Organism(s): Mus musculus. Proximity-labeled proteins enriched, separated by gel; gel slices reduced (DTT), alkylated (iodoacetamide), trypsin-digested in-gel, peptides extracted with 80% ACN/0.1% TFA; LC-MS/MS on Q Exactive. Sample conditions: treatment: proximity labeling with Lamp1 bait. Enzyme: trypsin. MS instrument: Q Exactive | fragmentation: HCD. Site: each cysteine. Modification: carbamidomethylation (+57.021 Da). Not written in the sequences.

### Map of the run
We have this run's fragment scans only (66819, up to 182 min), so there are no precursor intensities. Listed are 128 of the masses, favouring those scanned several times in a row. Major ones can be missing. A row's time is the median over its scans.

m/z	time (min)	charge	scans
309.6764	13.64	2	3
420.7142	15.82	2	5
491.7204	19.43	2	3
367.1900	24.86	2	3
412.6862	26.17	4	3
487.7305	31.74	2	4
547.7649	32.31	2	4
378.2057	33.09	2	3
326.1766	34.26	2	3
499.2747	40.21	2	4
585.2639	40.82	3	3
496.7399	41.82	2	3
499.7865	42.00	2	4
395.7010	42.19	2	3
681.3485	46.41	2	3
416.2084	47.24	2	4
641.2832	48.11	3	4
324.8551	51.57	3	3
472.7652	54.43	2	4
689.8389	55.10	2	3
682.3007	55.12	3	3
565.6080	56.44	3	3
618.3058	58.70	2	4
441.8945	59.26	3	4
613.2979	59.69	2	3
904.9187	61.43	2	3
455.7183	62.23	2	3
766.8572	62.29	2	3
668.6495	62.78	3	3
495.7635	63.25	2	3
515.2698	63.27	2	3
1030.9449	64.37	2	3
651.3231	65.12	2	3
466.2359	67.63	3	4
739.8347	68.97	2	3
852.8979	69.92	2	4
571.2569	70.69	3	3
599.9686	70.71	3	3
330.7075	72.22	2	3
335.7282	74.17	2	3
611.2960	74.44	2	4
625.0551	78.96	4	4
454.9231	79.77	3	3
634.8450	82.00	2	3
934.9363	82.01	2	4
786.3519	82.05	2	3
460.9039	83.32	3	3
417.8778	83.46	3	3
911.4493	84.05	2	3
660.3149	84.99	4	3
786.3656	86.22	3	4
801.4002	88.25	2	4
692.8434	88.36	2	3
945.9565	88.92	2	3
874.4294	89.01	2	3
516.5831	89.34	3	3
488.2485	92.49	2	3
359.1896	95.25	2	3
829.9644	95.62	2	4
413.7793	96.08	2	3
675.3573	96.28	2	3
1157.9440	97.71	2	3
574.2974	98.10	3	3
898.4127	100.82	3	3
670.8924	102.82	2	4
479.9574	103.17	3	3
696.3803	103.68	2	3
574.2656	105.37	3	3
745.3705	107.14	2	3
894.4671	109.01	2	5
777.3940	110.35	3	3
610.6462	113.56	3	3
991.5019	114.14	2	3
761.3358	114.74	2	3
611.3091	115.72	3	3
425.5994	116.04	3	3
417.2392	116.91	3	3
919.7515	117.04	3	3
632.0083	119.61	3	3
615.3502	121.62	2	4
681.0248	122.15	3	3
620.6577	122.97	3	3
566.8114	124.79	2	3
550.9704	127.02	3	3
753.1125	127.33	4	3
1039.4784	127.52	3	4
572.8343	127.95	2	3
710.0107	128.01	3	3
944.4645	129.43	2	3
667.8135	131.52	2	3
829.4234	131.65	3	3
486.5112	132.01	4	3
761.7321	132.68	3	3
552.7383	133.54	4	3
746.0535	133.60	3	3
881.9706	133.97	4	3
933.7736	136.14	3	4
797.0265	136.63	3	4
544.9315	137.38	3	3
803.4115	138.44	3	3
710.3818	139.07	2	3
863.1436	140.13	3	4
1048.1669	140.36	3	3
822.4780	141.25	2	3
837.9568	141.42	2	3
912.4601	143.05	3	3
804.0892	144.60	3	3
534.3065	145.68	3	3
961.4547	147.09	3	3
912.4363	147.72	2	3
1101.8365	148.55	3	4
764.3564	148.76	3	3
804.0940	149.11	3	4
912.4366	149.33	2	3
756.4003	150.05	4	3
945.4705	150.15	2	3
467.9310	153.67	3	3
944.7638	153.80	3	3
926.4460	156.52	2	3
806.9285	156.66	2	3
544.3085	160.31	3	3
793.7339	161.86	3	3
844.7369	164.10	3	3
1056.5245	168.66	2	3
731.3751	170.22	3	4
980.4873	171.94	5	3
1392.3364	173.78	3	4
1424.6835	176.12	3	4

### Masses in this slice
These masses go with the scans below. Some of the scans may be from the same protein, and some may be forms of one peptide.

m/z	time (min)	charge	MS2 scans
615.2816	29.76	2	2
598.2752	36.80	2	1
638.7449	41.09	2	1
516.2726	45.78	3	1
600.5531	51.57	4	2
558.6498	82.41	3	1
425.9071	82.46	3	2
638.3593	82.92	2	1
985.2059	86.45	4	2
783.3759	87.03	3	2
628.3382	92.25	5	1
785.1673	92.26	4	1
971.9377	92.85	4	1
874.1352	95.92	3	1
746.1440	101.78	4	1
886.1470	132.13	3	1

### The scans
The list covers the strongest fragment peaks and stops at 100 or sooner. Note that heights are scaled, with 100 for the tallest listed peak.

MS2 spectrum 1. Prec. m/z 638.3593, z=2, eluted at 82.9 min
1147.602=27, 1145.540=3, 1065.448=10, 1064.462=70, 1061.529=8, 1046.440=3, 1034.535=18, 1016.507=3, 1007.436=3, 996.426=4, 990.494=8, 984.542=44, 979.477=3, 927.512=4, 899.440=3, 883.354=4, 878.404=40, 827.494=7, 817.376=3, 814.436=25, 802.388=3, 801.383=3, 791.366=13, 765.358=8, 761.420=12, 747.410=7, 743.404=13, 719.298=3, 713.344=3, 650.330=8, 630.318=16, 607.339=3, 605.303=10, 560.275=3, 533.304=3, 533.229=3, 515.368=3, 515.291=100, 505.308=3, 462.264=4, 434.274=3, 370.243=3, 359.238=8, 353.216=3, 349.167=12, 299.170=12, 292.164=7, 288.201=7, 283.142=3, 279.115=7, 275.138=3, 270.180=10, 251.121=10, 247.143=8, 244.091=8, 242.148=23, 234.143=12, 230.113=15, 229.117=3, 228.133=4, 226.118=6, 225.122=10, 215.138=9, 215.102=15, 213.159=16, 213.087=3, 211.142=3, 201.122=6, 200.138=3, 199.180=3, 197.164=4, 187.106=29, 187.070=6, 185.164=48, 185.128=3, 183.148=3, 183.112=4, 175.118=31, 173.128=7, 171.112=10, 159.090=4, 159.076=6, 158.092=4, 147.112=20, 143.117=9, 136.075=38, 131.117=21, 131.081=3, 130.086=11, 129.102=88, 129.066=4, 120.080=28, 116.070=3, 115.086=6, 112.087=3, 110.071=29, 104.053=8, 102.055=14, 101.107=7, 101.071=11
Top hit: KYGLALDPVSGR - 0.99
Protein: Protein bassoon (Bsn, O88737)
What each peak is:
* 515.291 = y5
* 984.542 = y10
* 136.075 = immonium Y
* 175.118 = y1
* 1147.602 = y11
* 814.436 = y8
* 242.148 = int(GLA)
* 630.318 = y6
* 743.404 = y7
* 761.420 = b7
* 101.107 = a1
* 292.164 = b2
* 158.092 = y1-17
* 927.512 = y9
* 462.264 = b4
* 434.274 = a4
* 505.308 = a5
* 275.138 = b2-17
* 112.087 = immonium R-17
* 533.304 = b5

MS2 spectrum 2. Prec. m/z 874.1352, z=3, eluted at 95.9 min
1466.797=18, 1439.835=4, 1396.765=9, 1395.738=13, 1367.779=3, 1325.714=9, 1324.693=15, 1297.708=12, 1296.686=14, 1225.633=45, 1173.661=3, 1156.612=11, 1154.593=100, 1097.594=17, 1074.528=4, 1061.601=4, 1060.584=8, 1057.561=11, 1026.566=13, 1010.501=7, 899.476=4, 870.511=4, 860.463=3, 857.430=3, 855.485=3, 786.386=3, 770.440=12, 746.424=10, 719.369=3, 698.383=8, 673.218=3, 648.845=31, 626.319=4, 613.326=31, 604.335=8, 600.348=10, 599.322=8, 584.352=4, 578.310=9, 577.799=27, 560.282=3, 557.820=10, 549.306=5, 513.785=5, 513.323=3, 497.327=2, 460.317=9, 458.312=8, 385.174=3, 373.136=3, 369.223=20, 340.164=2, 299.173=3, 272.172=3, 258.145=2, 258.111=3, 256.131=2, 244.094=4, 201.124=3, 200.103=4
Top hit: VGSSLRPSLEAQAVAPSAEWSKPPR - 0.99
Protein: Protein bassoon (Bsn, O88737)
What each peak is:
* 1154.593 = y10
* 1225.633 = b12
* 613.326 = b12^2
* 648.845 = b13^2
* 577.799 = y10^2
* 369.223 = y3
* 1466.797 = b15
* 1097.594 = b11
* 1324.693 = y12
* 1296.686 = b13
* 1395.738 = b14
* 1026.566 = b10
* 770.440 = y6
* 1057.561 = y9
* 600.348 = b6
* 604.335 = b12-18^2
* 698.383 = b14^2
* 1010.501 = b20-17^2
* 549.306 = b11^2
* 513.785 = b10^2
* 626.319 = int(PSLEAQ)
* 584.352 = y5
* 899.476 = y7
* 200.103 = int(AQ)
* 272.172 = y2
* 385.174 = int(PSAE)
* 299.173 = int(QAV)
* 201.124 = int(SL)
* 497.327 = y4
* 256.131 = int(APS)

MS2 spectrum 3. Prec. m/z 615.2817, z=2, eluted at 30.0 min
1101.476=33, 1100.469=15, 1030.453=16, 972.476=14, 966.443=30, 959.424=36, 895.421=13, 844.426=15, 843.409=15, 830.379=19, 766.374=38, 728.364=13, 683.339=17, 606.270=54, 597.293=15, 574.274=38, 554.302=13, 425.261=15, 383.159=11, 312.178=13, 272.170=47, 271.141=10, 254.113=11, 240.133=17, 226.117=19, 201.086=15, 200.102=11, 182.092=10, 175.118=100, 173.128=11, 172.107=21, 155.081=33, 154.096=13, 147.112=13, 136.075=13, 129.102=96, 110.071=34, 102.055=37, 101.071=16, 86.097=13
Top hit: QAAEM[+15.9949]EELHR - 0.99
Protein: Protein bassoon (Bsn, O88737) (or a close relative)
What each peak is:
* 175.118 = y1
* 606.270 = prec-18^2
* 102.055 = immonium E
* 959.424 = y7
* 110.071 = immonium H
* 172.107 = a2
* 830.379 = y6
* 683.339 = y5
* 101.071 = a1
* 1030.453 = y8
* 425.261 = y3
* 201.086 = int(AE)
* 312.178 = y2
* 895.421 = y7-64
* 554.302 = y4
* 86.097 = immonium L/I
* 383.159 = b4-17
* 254.113 = b3-17
* 200.102 = b2
* 182.092 = b2-18
* 271.141 = b3

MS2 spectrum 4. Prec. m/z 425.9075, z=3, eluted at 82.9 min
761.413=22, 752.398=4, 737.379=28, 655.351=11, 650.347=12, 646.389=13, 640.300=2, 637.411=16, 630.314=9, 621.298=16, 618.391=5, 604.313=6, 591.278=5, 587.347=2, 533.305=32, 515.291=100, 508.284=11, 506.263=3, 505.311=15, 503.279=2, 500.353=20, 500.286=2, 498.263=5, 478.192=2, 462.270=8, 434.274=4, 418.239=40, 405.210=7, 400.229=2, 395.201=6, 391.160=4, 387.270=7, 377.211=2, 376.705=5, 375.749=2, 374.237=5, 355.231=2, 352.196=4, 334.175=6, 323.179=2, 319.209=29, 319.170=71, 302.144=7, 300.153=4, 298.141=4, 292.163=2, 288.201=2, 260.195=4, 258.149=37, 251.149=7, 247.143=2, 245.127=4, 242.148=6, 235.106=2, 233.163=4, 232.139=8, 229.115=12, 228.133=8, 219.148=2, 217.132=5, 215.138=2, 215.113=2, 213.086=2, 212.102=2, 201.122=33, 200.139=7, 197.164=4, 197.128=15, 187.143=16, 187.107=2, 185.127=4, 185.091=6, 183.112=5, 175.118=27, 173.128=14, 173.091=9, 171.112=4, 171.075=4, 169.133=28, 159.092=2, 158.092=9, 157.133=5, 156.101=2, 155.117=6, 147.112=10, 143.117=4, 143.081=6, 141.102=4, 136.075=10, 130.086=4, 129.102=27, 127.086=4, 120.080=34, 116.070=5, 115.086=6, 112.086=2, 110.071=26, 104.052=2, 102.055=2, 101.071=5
Same neutral mass as scan 1, at another charge and at about the same time. The peaks in common include that scan's b2, b4, b5, b7, y1, y5 and y6.
Top hit: KYGLALDPVSGR - 0.99
Protein: Protein bassoon (Bsn, O88737)
What each peak is:
* 515.291 = y5
* 319.170 = y3
* 418.239 = y4
* 258.149 = y5^2
* 533.305 = b5
* 175.118 = y1
* 761.413 = b7
* 505.311 = a5
* 646.389 = b6
* 136.075 = immonium Y
* 158.092 = y1-17
* 630.314 = y6
* 462.270 = b4
* 232.139 = y2
* 405.210 = int(YGLA)
* 302.144 = y3-17
* 334.175 = int(YGL)
* 242.148 = int(GLA)
* 498.263 = y5-17
* 618.391 = a6
* 300.153 = int(ALD)
* 434.274 = a4
* 112.086 = immonium R-17
* 292.163 = b2
* 355.231 = int(GLAL)
* 400.229 = y4-18
* 215.113 = y2-17

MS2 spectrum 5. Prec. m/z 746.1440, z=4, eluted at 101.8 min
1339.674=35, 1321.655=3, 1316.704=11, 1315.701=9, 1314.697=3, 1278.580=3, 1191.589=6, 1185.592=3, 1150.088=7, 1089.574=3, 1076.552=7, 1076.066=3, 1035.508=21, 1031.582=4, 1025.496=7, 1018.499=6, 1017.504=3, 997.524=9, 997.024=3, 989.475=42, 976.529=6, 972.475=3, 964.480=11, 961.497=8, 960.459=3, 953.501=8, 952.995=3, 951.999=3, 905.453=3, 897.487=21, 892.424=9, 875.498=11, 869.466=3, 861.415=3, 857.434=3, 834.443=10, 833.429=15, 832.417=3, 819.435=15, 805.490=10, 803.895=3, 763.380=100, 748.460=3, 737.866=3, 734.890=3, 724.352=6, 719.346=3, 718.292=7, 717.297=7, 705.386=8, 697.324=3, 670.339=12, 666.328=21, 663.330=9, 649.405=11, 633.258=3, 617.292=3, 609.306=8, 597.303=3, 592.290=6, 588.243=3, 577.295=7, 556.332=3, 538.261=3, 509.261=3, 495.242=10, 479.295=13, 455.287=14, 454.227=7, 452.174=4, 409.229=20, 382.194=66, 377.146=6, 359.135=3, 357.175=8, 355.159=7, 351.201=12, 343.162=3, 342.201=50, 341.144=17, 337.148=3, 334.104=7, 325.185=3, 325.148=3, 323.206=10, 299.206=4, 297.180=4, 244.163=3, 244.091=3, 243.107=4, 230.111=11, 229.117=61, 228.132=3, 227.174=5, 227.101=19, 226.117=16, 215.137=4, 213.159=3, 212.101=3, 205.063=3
Top hit: DILITQM[+15.9949]GTAQGVGLKPGPVPEPGAEPHR - 0.99
Protein: Protein bassoon (Bsn, O88737)
What each peak is:
* 763.380 = y7
* 382.194 = y7^2
* 229.117 = b2
* 342.201 = b3
* 989.475 = y9
* 1339.674 = y13
* 666.328 = y6
* 897.487 = y18^2
* 409.229 = y3
* 227.101 = int(PE)
* 226.117 = int(PGA)
* 819.435 = y16^2
* 455.287 = b4
* 351.201 = int(PGPV)
* 670.339 = y13^2
* 230.111 = int(TQ)
* 495.242 = y9^2
* 892.424 = y8
* 609.306 = y5
* 355.159 = int(EPGA)
* 577.295 = int(PGPVPE)
* 1150.088 = b23-17^2
* 377.146 = int(TQM[+15.9949])
* 227.174 = int(IL)
* 299.206 = int(GLK)
* 215.137 = int(IT)
* 556.332 = b5
* 952.995 = y19-17^2
* 212.101 = int(TQ-18)
* 205.063 = int(M[+15.9949]G)
* 359.135 = int(TQM[+15.9949]-18)
* 972.475 = b9-17
* 1321.655 = y13-18
* 1185.592 = y11
* 1076.066 = y22^2

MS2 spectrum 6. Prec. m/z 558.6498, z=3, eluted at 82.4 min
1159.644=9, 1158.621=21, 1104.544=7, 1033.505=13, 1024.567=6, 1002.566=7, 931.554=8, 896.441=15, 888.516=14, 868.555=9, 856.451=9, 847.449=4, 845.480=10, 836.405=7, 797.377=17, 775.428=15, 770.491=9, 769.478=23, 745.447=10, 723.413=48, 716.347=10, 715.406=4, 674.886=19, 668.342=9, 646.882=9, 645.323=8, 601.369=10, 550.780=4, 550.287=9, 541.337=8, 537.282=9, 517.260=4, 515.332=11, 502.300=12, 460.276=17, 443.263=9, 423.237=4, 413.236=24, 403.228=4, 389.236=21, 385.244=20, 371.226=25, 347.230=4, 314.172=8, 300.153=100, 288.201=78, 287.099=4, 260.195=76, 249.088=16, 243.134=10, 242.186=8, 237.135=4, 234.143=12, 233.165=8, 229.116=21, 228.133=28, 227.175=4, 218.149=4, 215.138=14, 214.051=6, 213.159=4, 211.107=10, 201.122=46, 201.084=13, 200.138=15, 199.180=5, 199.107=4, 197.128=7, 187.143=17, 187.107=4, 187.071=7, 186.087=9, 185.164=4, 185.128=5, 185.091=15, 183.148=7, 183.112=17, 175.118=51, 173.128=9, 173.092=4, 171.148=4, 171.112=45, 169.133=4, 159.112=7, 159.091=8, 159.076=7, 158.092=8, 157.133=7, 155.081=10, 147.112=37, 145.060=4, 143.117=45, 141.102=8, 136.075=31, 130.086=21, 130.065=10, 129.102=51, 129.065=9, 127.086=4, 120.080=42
Top hit: VEPGPR[+14.0157]PPGTAVVDLR - 0.85
Protein: Protein bassoon (Bsn, O88737)
What each peak is:
* 288.201 = y2
* 175.118 = y1
* 723.413 = y14^2
* 201.122 = a2
* 371.226 = int(TAVV)
* 229.116 = b2
* 674.886 = y13^2
* 502.300 = y4
* 601.369 = y5
* 211.107 = b2-18
* 537.282 = b11^2
* 158.092 = y1-17
* 314.172 = int(VVD)
* 1024.567 = y10
* 403.228 = y3

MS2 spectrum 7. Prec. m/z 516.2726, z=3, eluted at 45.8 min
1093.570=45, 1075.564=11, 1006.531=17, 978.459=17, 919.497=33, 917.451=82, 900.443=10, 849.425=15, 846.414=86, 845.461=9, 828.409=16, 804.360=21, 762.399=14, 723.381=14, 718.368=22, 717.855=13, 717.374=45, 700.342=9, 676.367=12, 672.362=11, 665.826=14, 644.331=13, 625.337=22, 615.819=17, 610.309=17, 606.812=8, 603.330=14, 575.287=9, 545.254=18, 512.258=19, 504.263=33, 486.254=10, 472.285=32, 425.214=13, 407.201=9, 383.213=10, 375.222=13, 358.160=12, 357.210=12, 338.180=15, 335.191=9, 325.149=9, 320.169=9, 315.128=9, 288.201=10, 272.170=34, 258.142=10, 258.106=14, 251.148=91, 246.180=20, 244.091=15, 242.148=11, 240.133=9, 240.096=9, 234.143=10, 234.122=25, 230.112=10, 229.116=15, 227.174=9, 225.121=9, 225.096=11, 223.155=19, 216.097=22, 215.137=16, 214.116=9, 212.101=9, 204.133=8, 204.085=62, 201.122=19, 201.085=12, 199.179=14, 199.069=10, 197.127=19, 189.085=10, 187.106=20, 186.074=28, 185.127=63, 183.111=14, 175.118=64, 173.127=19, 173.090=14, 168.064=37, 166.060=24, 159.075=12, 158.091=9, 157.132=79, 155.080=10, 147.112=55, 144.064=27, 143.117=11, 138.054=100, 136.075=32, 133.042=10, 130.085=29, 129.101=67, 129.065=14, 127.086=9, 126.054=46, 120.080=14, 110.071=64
Top hit: LHSSPVSSTLTSK, carrying O-linked sugar of composition HexNAc1 (+203.079 Da) at an undetermined site - 0.90
Protein: Protein bassoon (Bsn, O88737)
What each peak is:
* 138.054 = ox HexNAc fragment
* 251.148 = b2
* 129.101 = y1-18
* 110.071 = immonium H
* 204.085 = ox HexNAc
* 147.112 = y1
* 1093.570 = y11
* 168.064 = ox HexNAc-2H2O
* 919.497 = y9
* 130.085 = y1-17
* 186.074 = ox HexNAc-H2O
* 144.064 = ox HexNAc fragment
* 223.155 = a2
* 615.819 = y12^2
* 1006.531 = y10
* 338.180 = b3
* 723.381 = y7
* 425.214 = b4
* 672.362 = Y0^2
* 1075.564 = y11-18
* 234.143 = y2
* 407.201 = b4-18
* 320.169 = b3-18
* 335.191 = y3
* 606.812 = y12-18^2

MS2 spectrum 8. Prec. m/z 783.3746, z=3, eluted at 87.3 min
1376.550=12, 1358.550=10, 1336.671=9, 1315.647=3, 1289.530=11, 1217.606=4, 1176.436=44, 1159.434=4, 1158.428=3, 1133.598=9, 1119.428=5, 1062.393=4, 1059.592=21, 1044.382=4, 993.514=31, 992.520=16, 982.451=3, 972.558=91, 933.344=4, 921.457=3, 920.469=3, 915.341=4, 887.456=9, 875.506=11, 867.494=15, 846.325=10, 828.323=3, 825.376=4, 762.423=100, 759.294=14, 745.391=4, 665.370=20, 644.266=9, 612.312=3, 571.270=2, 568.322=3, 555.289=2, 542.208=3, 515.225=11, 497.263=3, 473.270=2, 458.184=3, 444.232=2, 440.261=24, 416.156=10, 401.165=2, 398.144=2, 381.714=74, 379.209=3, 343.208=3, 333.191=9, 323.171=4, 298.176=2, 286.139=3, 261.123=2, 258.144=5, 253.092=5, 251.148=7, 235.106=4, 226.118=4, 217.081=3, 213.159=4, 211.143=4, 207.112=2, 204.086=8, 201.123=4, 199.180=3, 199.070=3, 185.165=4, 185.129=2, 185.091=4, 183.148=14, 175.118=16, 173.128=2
Top hit: HDYVEDSSEGGLSPLPPQPPAR - 0.99
Protein: Protein bassoon (Bsn, O88737)
What each peak is:
* 762.423 = y7
* 972.558 = y9
* 381.714 = y7^2
* 1176.436 = b11
* 440.261 = y4
* 1059.592 = y10
* 665.370 = y6
* 175.118 = y1
* 183.148 = int(PL-28)
* 759.294 = b6
* 1376.550 = b13
* 1289.530 = b12
* 515.225 = b4
* 875.506 = y8
* 846.325 = b7
* 1358.550 = b13-18
* 416.156 = b3
* 644.266 = b5
* 333.191 = y6^2
* 253.092 = b2
* 258.144 = int(GLS)
* 1119.428 = b10
* 323.171 = int(PPQ)
* 201.123 = int(LS)
* 1159.434 = b11-18 13C
* 226.118 = int(PQ)
* 211.143 = int(PL)
* 933.344 = b8
* 1062.393 = b9
* 745.391 = y7-17
* 1044.382 = b9-18
* 915.341 = b8-18
* 185.091 = int(SP)
* 1158.428 = b11-18
* 199.070 = int(SE-18)
* 343.208 = y3
* 568.322 = y5
* 217.081 = int(SE)
* 828.323 = b7-18
* 173.128 = int(LS-28)
* 298.176 = int(LSP)
* 398.144 = b3-18

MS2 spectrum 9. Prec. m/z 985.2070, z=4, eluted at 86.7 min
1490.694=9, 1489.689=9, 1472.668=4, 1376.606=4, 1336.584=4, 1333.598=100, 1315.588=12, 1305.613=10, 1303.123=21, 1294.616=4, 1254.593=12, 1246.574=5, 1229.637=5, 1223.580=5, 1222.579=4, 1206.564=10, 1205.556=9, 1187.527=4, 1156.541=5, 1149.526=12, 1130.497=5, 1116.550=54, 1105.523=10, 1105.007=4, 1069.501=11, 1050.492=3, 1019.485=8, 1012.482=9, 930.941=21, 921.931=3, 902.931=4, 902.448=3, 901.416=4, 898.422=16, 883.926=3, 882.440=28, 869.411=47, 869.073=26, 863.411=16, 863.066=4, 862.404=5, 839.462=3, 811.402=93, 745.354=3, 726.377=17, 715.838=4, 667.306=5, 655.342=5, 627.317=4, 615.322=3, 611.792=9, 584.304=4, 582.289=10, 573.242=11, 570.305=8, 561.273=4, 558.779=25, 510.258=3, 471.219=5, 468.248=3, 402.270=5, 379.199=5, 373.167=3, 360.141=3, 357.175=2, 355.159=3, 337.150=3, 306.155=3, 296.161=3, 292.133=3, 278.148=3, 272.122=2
Top hit: SPSTSSTIHSYGQPPTTANYGSQTEELPHAPSGPPGSGR - 0.90
Protein: Protein bassoon (Bsn, O88737)
What each peak is:
* 1333.598 = b13
* 811.402 = y9
* 1116.550 = y12
* 869.411 = y26^3 13C
* 882.440 = y10
* 869.073 = y26^3
* 558.779 = y12^2
* 930.941 = y19^2
* 1303.123 = y26^2
* 898.422 = b9
* 1254.593 = y25^2
* 1315.588 = b13-18
* 1069.501 = y21^2
* 1206.564 = b12 13C
* 582.289 = int(PPTTAN)
* 1012.482 = y20^2
* 1205.556 = b12
* 570.305 = y6
* 1019.485 = y11
* 667.306 = b13^2
* 1229.637 = y13
* 1130.497 = b11-18
* 715.838 = b14^2
* 1187.527 = b12-18
* 627.317 = y7
* 1294.616 = y26-17^2
* 1105.007 = y22^2
* 355.159 = b4-18
* 921.931 = y19-18^2
* 296.161 = int(PPT)
* 468.248 = int(PPTTA)
* 902.448 = y18^2
* 373.167 = b4
* 510.258 = y11^2
* 360.141 = int(TEE)
* 615.322 = y13^2
* 306.155 = int(PHA)
* 278.148 = int(PPT-18)
* 272.122 = b3

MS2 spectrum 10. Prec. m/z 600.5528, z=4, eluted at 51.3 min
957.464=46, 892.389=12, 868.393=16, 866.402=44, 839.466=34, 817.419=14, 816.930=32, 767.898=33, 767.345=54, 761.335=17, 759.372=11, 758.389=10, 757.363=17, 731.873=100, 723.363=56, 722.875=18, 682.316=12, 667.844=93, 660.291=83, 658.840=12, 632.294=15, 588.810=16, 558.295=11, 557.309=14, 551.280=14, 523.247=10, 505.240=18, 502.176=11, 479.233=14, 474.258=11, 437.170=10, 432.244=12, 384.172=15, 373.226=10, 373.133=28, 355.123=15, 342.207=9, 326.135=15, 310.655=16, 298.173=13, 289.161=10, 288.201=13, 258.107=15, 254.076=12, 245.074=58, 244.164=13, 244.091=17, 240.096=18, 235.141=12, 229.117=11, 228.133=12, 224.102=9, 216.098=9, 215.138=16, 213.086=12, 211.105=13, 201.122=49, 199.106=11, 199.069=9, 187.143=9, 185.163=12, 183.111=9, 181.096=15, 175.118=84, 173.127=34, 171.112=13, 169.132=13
Top hit: SPGPPSPM[+15.9949]VAQGTQTPHRPSTPR - 0.90
Protein: Protein bassoon (Bsn, O88737)
What each peak is:
* 731.873 = y13^2
* 667.844 = y12^2
* 175.118 = y1
* 723.363 = y13-17^2
* 866.402 = b9
* 816.930 = y15^2
* 722.875 = y13-18^2
* 505.240 = b6-18
* 588.810 = y10^2
* 658.840 = y12-18^2
* 474.258 = y8^2
* 523.247 = b6
* 758.389 = y14-18^2
* 224.102 = b3-18

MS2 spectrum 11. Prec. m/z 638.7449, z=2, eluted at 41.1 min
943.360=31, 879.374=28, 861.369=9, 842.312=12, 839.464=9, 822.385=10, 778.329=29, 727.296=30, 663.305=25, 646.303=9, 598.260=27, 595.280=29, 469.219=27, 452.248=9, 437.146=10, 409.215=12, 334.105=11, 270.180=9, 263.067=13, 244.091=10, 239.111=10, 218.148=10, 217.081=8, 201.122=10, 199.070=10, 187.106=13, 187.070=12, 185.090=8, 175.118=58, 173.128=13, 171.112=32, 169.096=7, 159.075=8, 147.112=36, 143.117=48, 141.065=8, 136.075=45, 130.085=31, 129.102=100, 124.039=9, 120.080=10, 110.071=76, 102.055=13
Top hit: ADM[+15.9949]TDEEFM[+15.9949]R - 0.99
Protein: Protein bassoon (Bsn, O88737)
What each peak is:
* 175.118 = y1
* 727.296 = y5
* 778.329 = y6-64
* 879.374 = y7-64
* 469.219 = y3
* 598.260 = y4
* 663.305 = y5-64
* 102.055 = immonium E
* 187.070 = b2
* 334.105 = b3
* 120.080 = immonium F
* 159.075 = a2

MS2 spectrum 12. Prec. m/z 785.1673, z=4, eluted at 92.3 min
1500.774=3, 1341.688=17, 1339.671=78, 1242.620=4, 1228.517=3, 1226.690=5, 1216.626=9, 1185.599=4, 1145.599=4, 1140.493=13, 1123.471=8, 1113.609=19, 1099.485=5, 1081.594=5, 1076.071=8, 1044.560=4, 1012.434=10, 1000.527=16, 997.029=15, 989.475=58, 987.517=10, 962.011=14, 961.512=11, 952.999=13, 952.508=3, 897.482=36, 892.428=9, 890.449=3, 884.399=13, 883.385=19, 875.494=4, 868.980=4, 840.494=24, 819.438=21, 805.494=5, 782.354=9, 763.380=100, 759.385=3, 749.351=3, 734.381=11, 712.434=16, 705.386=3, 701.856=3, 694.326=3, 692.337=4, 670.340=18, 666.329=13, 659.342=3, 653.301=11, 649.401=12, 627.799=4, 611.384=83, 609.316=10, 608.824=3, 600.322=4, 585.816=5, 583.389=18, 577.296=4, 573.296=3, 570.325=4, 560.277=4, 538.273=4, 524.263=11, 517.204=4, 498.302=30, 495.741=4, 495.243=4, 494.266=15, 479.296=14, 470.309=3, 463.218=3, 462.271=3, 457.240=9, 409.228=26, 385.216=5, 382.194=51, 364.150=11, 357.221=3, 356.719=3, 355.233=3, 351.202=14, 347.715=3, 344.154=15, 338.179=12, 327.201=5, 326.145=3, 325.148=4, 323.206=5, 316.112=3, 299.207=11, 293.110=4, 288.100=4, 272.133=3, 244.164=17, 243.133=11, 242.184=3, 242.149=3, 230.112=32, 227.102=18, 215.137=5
Against scan 5, the neutral mass is about 156.09 Da heavier. The peaks in common include scan 5's y9, y9^2, y11, y13, y13^2, y16^2, y18^2 and y22^2. Shifted by that mass: scan 5's b2 to 385.216 (b3 here), b3 to 498.302 (b4 here), b4 to 611.384 (b5 here), b5 to 712.434 (b6 here).
Top hit: RDILITQM[+15.9949]GTAQGVGLKPGPVPEPGAEPHR - 0.99
Protein: Protein bassoon (Bsn, O88737)
What each peak is:
* 763.380 = y7
* 611.384 = b5
* 1339.671 = y13
* 989.475 = y9
* 382.194 = y7^2
* 897.482 = y18^2
* 230.112 = int(TQ)
* 498.302 = b4
* 409.228 = y3
* 840.494 = b7
* 819.438 = y16^2
* 583.389 = a5
* 227.102 = int(PE)
* 670.340 = y13^2
* 712.434 = b6
* 997.029 = y20^2
* 494.266 = b8^2
* 351.202 = int(PGPV)
* 962.011 = y19^2 13C
* 952.999 = y19-17^2
* 666.329 = y6
* 299.207 = int(GLK)
* 734.381 = y14^2
* 961.512 = y19^2
* 987.517 = b8
* 609.316 = y5
* 892.428 = y8
* 1216.626 = b11
* 1076.071 = y22^2
* 385.216 = b3
* 215.137 = int(IT)
* 327.201 = int(GVGL)
* 1081.594 = b10-64
* 1145.599 = b10
* 868.980 = y17^2
* 1242.620 = y12
* 1044.560 = b9
* 577.296 = int(PGPVPE)
* 538.273 = y4
* 495.741 = y9^2 13C
* 600.322 = b17^3
* 1185.599 = y11
* 495.243 = y9^2
* 357.221 = a3
* 347.715 = b6-18^2
* 272.133 = b2
* 1500.774 = b14
* 952.508 = y19-18^2
* 608.824 = b11^2
* 356.719 = b6^2
* 242.184 = int(LK)
* 470.309 = a4
* 573.296 = b10^2
Likely interfering peptide: NTQIIIQEESGIPK/2 at m/z 785.43, with y2 244.164, b3 344.154, b4 457.240, b5 570.325, y7 759.385, y9 1000.527, y10 1113.609, y11 1226.690

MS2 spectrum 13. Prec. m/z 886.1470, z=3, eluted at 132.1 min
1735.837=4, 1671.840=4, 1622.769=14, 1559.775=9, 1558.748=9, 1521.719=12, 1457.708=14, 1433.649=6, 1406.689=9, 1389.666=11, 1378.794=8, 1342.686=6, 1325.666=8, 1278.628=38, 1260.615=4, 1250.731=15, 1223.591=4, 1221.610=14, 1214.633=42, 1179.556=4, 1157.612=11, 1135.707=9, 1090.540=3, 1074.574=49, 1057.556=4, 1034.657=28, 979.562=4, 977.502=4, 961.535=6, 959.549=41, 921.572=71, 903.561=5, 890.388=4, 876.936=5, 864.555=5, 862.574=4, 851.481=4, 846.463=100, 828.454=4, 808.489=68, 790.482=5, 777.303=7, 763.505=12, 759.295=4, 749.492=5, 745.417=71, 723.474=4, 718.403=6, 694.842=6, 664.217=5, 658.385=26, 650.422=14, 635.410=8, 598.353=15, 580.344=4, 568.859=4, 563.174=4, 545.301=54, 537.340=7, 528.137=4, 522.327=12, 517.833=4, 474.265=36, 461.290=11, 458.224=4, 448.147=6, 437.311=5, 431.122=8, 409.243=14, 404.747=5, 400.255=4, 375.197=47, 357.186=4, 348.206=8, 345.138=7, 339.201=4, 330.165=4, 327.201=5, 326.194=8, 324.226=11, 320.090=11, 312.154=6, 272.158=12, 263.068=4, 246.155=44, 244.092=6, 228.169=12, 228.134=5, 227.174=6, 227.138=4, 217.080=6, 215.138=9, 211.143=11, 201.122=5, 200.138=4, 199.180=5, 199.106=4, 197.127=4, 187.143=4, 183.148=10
Top hit: TAVKPTPIILTDQGM[+15.9949]DLTSLAVEAR - 0.99
Protein: Protein bassoon (Bsn, O88737)
What each peak is:
* 846.463 = y8
* 921.572 = b9
* 745.417 = y7
* 808.489 = b8
* 545.301 = y5
* 1074.574 = y10
* 375.197 = y3
* 246.155 = y2
* 1214.633 = y12-64
* 959.549 = y9
* 1278.628 = y12
* 474.265 = y4
* 1034.657 = b10
* 658.385 = y6
* 598.353 = b6
* 1250.731 = b12
* 1221.610 = y11
* 1457.708 = y14-64
* 1622.769 = y15
* 409.243 = int(PTPI)
* 272.158 = b3
* 1521.719 = y14
* 522.327 = int(PTPII)
* 228.169 = int(VK)
* 461.290 = b9^2
* 1389.666 = y13-17
* 211.143 = int(PI)
* 324.226 = int(PII)
* 320.090 = int(GM[+15.9949]D)
* 1157.612 = y11-64
* 183.148 = int(PI-28)
* 1406.689 = y13
* 1135.707 = b11
* 215.138 = int(LT)
* 635.410 = int(PTPIIL)
* 1378.794 = b13
* 348.206 = b7^2
* 345.138 = int(TDQ)
* 1342.686 = y13-64
* 227.174 = int(II)
* 448.147 = int(DQGM[+15.9949])
* 718.403 = b14^2
* 244.092 = int(DQ)
* 217.080 = int(TD)
* 694.842 = y13-18^2
* 312.154 = int(LTD-18)
* 327.201 = int(KPT)
* 903.561 = b9-18
* 790.482 = b8-18
* 199.180 = int(II-28)
* 404.747 = b8^2
* 437.311 = int(PIIL)
* 201.122 = int(SL)
* 458.224 = int(LTDQ)
* 828.454 = y8-18
* 1735.837 = y16
* 580.344 = b6-18
* 197.127 = int(LT-18)
* 400.255 = b4
* 339.201 = b7-18^2
* 187.143 = int(LT-28)
* 517.833 = b10^2
* 263.068 = int(M[+15.9949]D)
* 330.165 = int(LTD)
* 1260.615 = y12-18
* 1057.556 = y10-17
* 1671.840 = y16-64
* 199.106 = int(PT)
* 357.186 = y3-18

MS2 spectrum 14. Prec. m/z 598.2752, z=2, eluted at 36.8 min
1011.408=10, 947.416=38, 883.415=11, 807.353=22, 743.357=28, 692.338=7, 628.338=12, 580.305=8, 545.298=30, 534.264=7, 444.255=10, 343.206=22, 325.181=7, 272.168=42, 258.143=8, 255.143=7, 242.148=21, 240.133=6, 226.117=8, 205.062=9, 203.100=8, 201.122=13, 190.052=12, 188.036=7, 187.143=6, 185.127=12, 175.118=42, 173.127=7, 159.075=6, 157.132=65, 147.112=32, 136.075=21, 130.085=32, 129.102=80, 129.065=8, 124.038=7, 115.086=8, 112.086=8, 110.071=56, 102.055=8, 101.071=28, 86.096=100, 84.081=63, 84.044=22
Top hit: ALGM[+15.9949]DM[+15.9949]TTAPR - 0.99
Protein: Protein bassoon (Bsn, O88737)
What each peak is:
* 86.096 = immonium L/I
* 157.132 = a2
* 175.118 = y1
* 272.168 = y2
* 947.416 = y9-64
* 545.298 = y5
* 743.357 = y7-64
* 807.353 = y7
* 343.206 = y3
* 242.148 = b3
* 185.127 = b2
* 628.338 = y6-64
* 1011.408 = y9
* 444.255 = y4
* 205.062 = int(GM[+15.9949])
* 112.086 = immonium R-17
* 203.100 = int(TT)
* 255.143 = y2-17
* 692.338 = y6

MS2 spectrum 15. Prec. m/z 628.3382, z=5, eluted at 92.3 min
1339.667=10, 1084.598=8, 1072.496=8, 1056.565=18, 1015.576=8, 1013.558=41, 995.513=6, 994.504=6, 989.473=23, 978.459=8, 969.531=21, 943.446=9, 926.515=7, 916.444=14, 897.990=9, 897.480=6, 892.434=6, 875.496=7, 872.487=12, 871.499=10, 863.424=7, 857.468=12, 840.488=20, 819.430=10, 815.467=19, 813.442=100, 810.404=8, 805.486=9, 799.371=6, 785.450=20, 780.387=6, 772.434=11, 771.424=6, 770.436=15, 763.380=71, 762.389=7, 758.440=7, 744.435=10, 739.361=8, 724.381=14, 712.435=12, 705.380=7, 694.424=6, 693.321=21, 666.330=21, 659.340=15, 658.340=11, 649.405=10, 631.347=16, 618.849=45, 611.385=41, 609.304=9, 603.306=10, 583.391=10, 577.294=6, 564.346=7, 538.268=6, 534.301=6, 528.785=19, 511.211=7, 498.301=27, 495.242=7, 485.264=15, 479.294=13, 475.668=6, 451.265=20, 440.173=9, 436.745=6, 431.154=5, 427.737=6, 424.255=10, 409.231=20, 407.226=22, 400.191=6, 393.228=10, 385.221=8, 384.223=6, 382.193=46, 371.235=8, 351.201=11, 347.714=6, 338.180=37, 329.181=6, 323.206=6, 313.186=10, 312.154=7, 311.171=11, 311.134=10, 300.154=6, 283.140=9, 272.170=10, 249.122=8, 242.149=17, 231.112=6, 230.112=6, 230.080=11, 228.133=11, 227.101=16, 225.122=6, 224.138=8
Same neutral mass as scan 12, in a different charge state and at about the same time. The peaks in common include that scan's y7, y7^2, y8, y9, y9^2, y13, y16^2 and y18^2.
Top hit: RDILITQM[+15.9949]GTAQGVGLKPGPVPEPGAEPHR - 0.99
Protein: Protein bassoon (Bsn, O88737)
What each peak is:
* 763.380 = y7
* 382.193 = y7^2
* 611.385 = b5
* 498.301 = b4
* 989.473 = y9
* 666.330 = y6
* 840.488 = b7
* 409.231 = y3
* 485.264 = b8-18^2
* 712.435 = b6
* 351.201 = int(PGPV)
* 1339.667 = y13
* 819.430 = y16^2
* 583.391 = a5
* 609.304 = y5
* 385.221 = b3
* 495.242 = y9^2
* 577.294 = int(PGPVPE)
* 230.112 = int(GTA)
* 897.480 = y18^2
* 694.424 = b6-18
* 892.434 = y8
* 347.714 = b6-18^2
* 994.504 = y29^3
* 538.268 = y4

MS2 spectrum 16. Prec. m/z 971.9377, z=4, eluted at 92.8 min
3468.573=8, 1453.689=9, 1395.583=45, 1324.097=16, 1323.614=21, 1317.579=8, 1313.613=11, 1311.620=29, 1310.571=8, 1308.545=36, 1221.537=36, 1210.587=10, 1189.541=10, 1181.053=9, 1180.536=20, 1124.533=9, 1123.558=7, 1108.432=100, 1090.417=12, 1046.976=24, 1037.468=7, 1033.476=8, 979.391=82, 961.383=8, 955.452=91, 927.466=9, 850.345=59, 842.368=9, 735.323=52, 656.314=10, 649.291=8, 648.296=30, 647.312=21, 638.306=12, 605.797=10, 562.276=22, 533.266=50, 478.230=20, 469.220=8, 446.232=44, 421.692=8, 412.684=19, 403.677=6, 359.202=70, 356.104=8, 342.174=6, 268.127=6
Top hit: SRGEHSSTLPASTPSYTSGTSPTSLSSLEEDSDSSPSR - 0.90
Protein: Protein bassoon (Bsn, O88737)
What each peak is:
* 1108.432 = y10
* 955.452 = b9
* 979.391 = y9
* 359.202 = y3
* 850.345 = y8
* 735.323 = y7
* 533.266 = y5
* 1395.583 = y13
* 446.232 = y4
* 1308.545 = y12
* 648.296 = y6
* 1311.620 = b13
* 562.276 = b11^2
* 647.312 = b13-18^2
* 1323.614 = b27-18^2
* 478.230 = b9^2
* 1180.536 = b24-17^2
* 412.684 = b8-18^2
* 1324.097 = b27-17^2
* 1090.417 = y10-18
* 656.314 = b13^2
* 605.797 = b12^2
* 1210.587 = b12
* 842.368 = b8
* 1453.689 = b29^2
* 469.220 = b9-18^2
* 421.692 = b8^2
* 961.383 = y9-18
* 1037.468 = b21-18^2
* 1123.558 = b11
* 342.174 = y3-17

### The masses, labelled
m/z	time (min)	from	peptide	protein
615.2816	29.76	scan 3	QAAEM[+15.9949]EELHR	Bsn (or a close relative)
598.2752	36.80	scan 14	ALGM[+15.9949]DM[+15.9949]TTAPR	Bsn
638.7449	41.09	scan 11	ADM[+15.9949]TDEEFM[+15.9949]R	Bsn
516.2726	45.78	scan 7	LHSSPVSSTLTSK with O-linked sugar of composition HexNAc1 (+203.079 Da) (unlocalised)	Bsn
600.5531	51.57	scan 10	SPGPPSPM[+15.9949]VAQGTQTPHRPSTPR	Bsn
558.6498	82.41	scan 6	VEPGPR[+14.0157]PPGTAVVDLR	Bsn
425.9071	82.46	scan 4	KYGLALDPVSGR	Bsn
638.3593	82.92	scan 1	KYGLALDPVSGR	Bsn
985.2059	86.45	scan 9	SPSTSSTIHSYGQPPTTANYGSQTEELPHAPSGPPGSGR	Bsn
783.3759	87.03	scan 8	HDYVEDSSEGGLSPLPPQPPAR	Bsn
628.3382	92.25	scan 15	RDILITQM[+15.9949]GTAQGVGLKPGPVPEPGAEPHR	Bsn
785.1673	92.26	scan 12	RDILITQM[+15.9949]GTAQGVGLKPGPVPEPGAEPHR	Bsn
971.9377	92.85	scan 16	SRGEHSSTLPASTPSYTSGTSPTSLSSLEEDSDSSPSR	Bsn
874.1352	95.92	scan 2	VGSSLRPSLEAQAVAPSAEWSKPPR	Bsn
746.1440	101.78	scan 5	DILITQM[+15.9949]GTAQGVGLKPGPVPEPGAEPHR	Bsn
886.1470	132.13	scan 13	TAVKPTPIILTDQGM[+15.9949]DLTSLAVEAR	Bsn

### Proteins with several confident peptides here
- Scans 1, 2, 3, 4, 5, 6, 7, 8, 9, 10, 11, 12, 13, 14, 15 and 16: 14 peptides of Protein bassoon (Bsn, O88737). These scans cover residues 222-232, 740-764, 827-858, 985-1022, 1121-1130, 1367-1379, 1414-1452, 1525-1547, 1657-1709 and 1819-1848 of its 3942 residues. 1 of the peptides could also come from a close relative.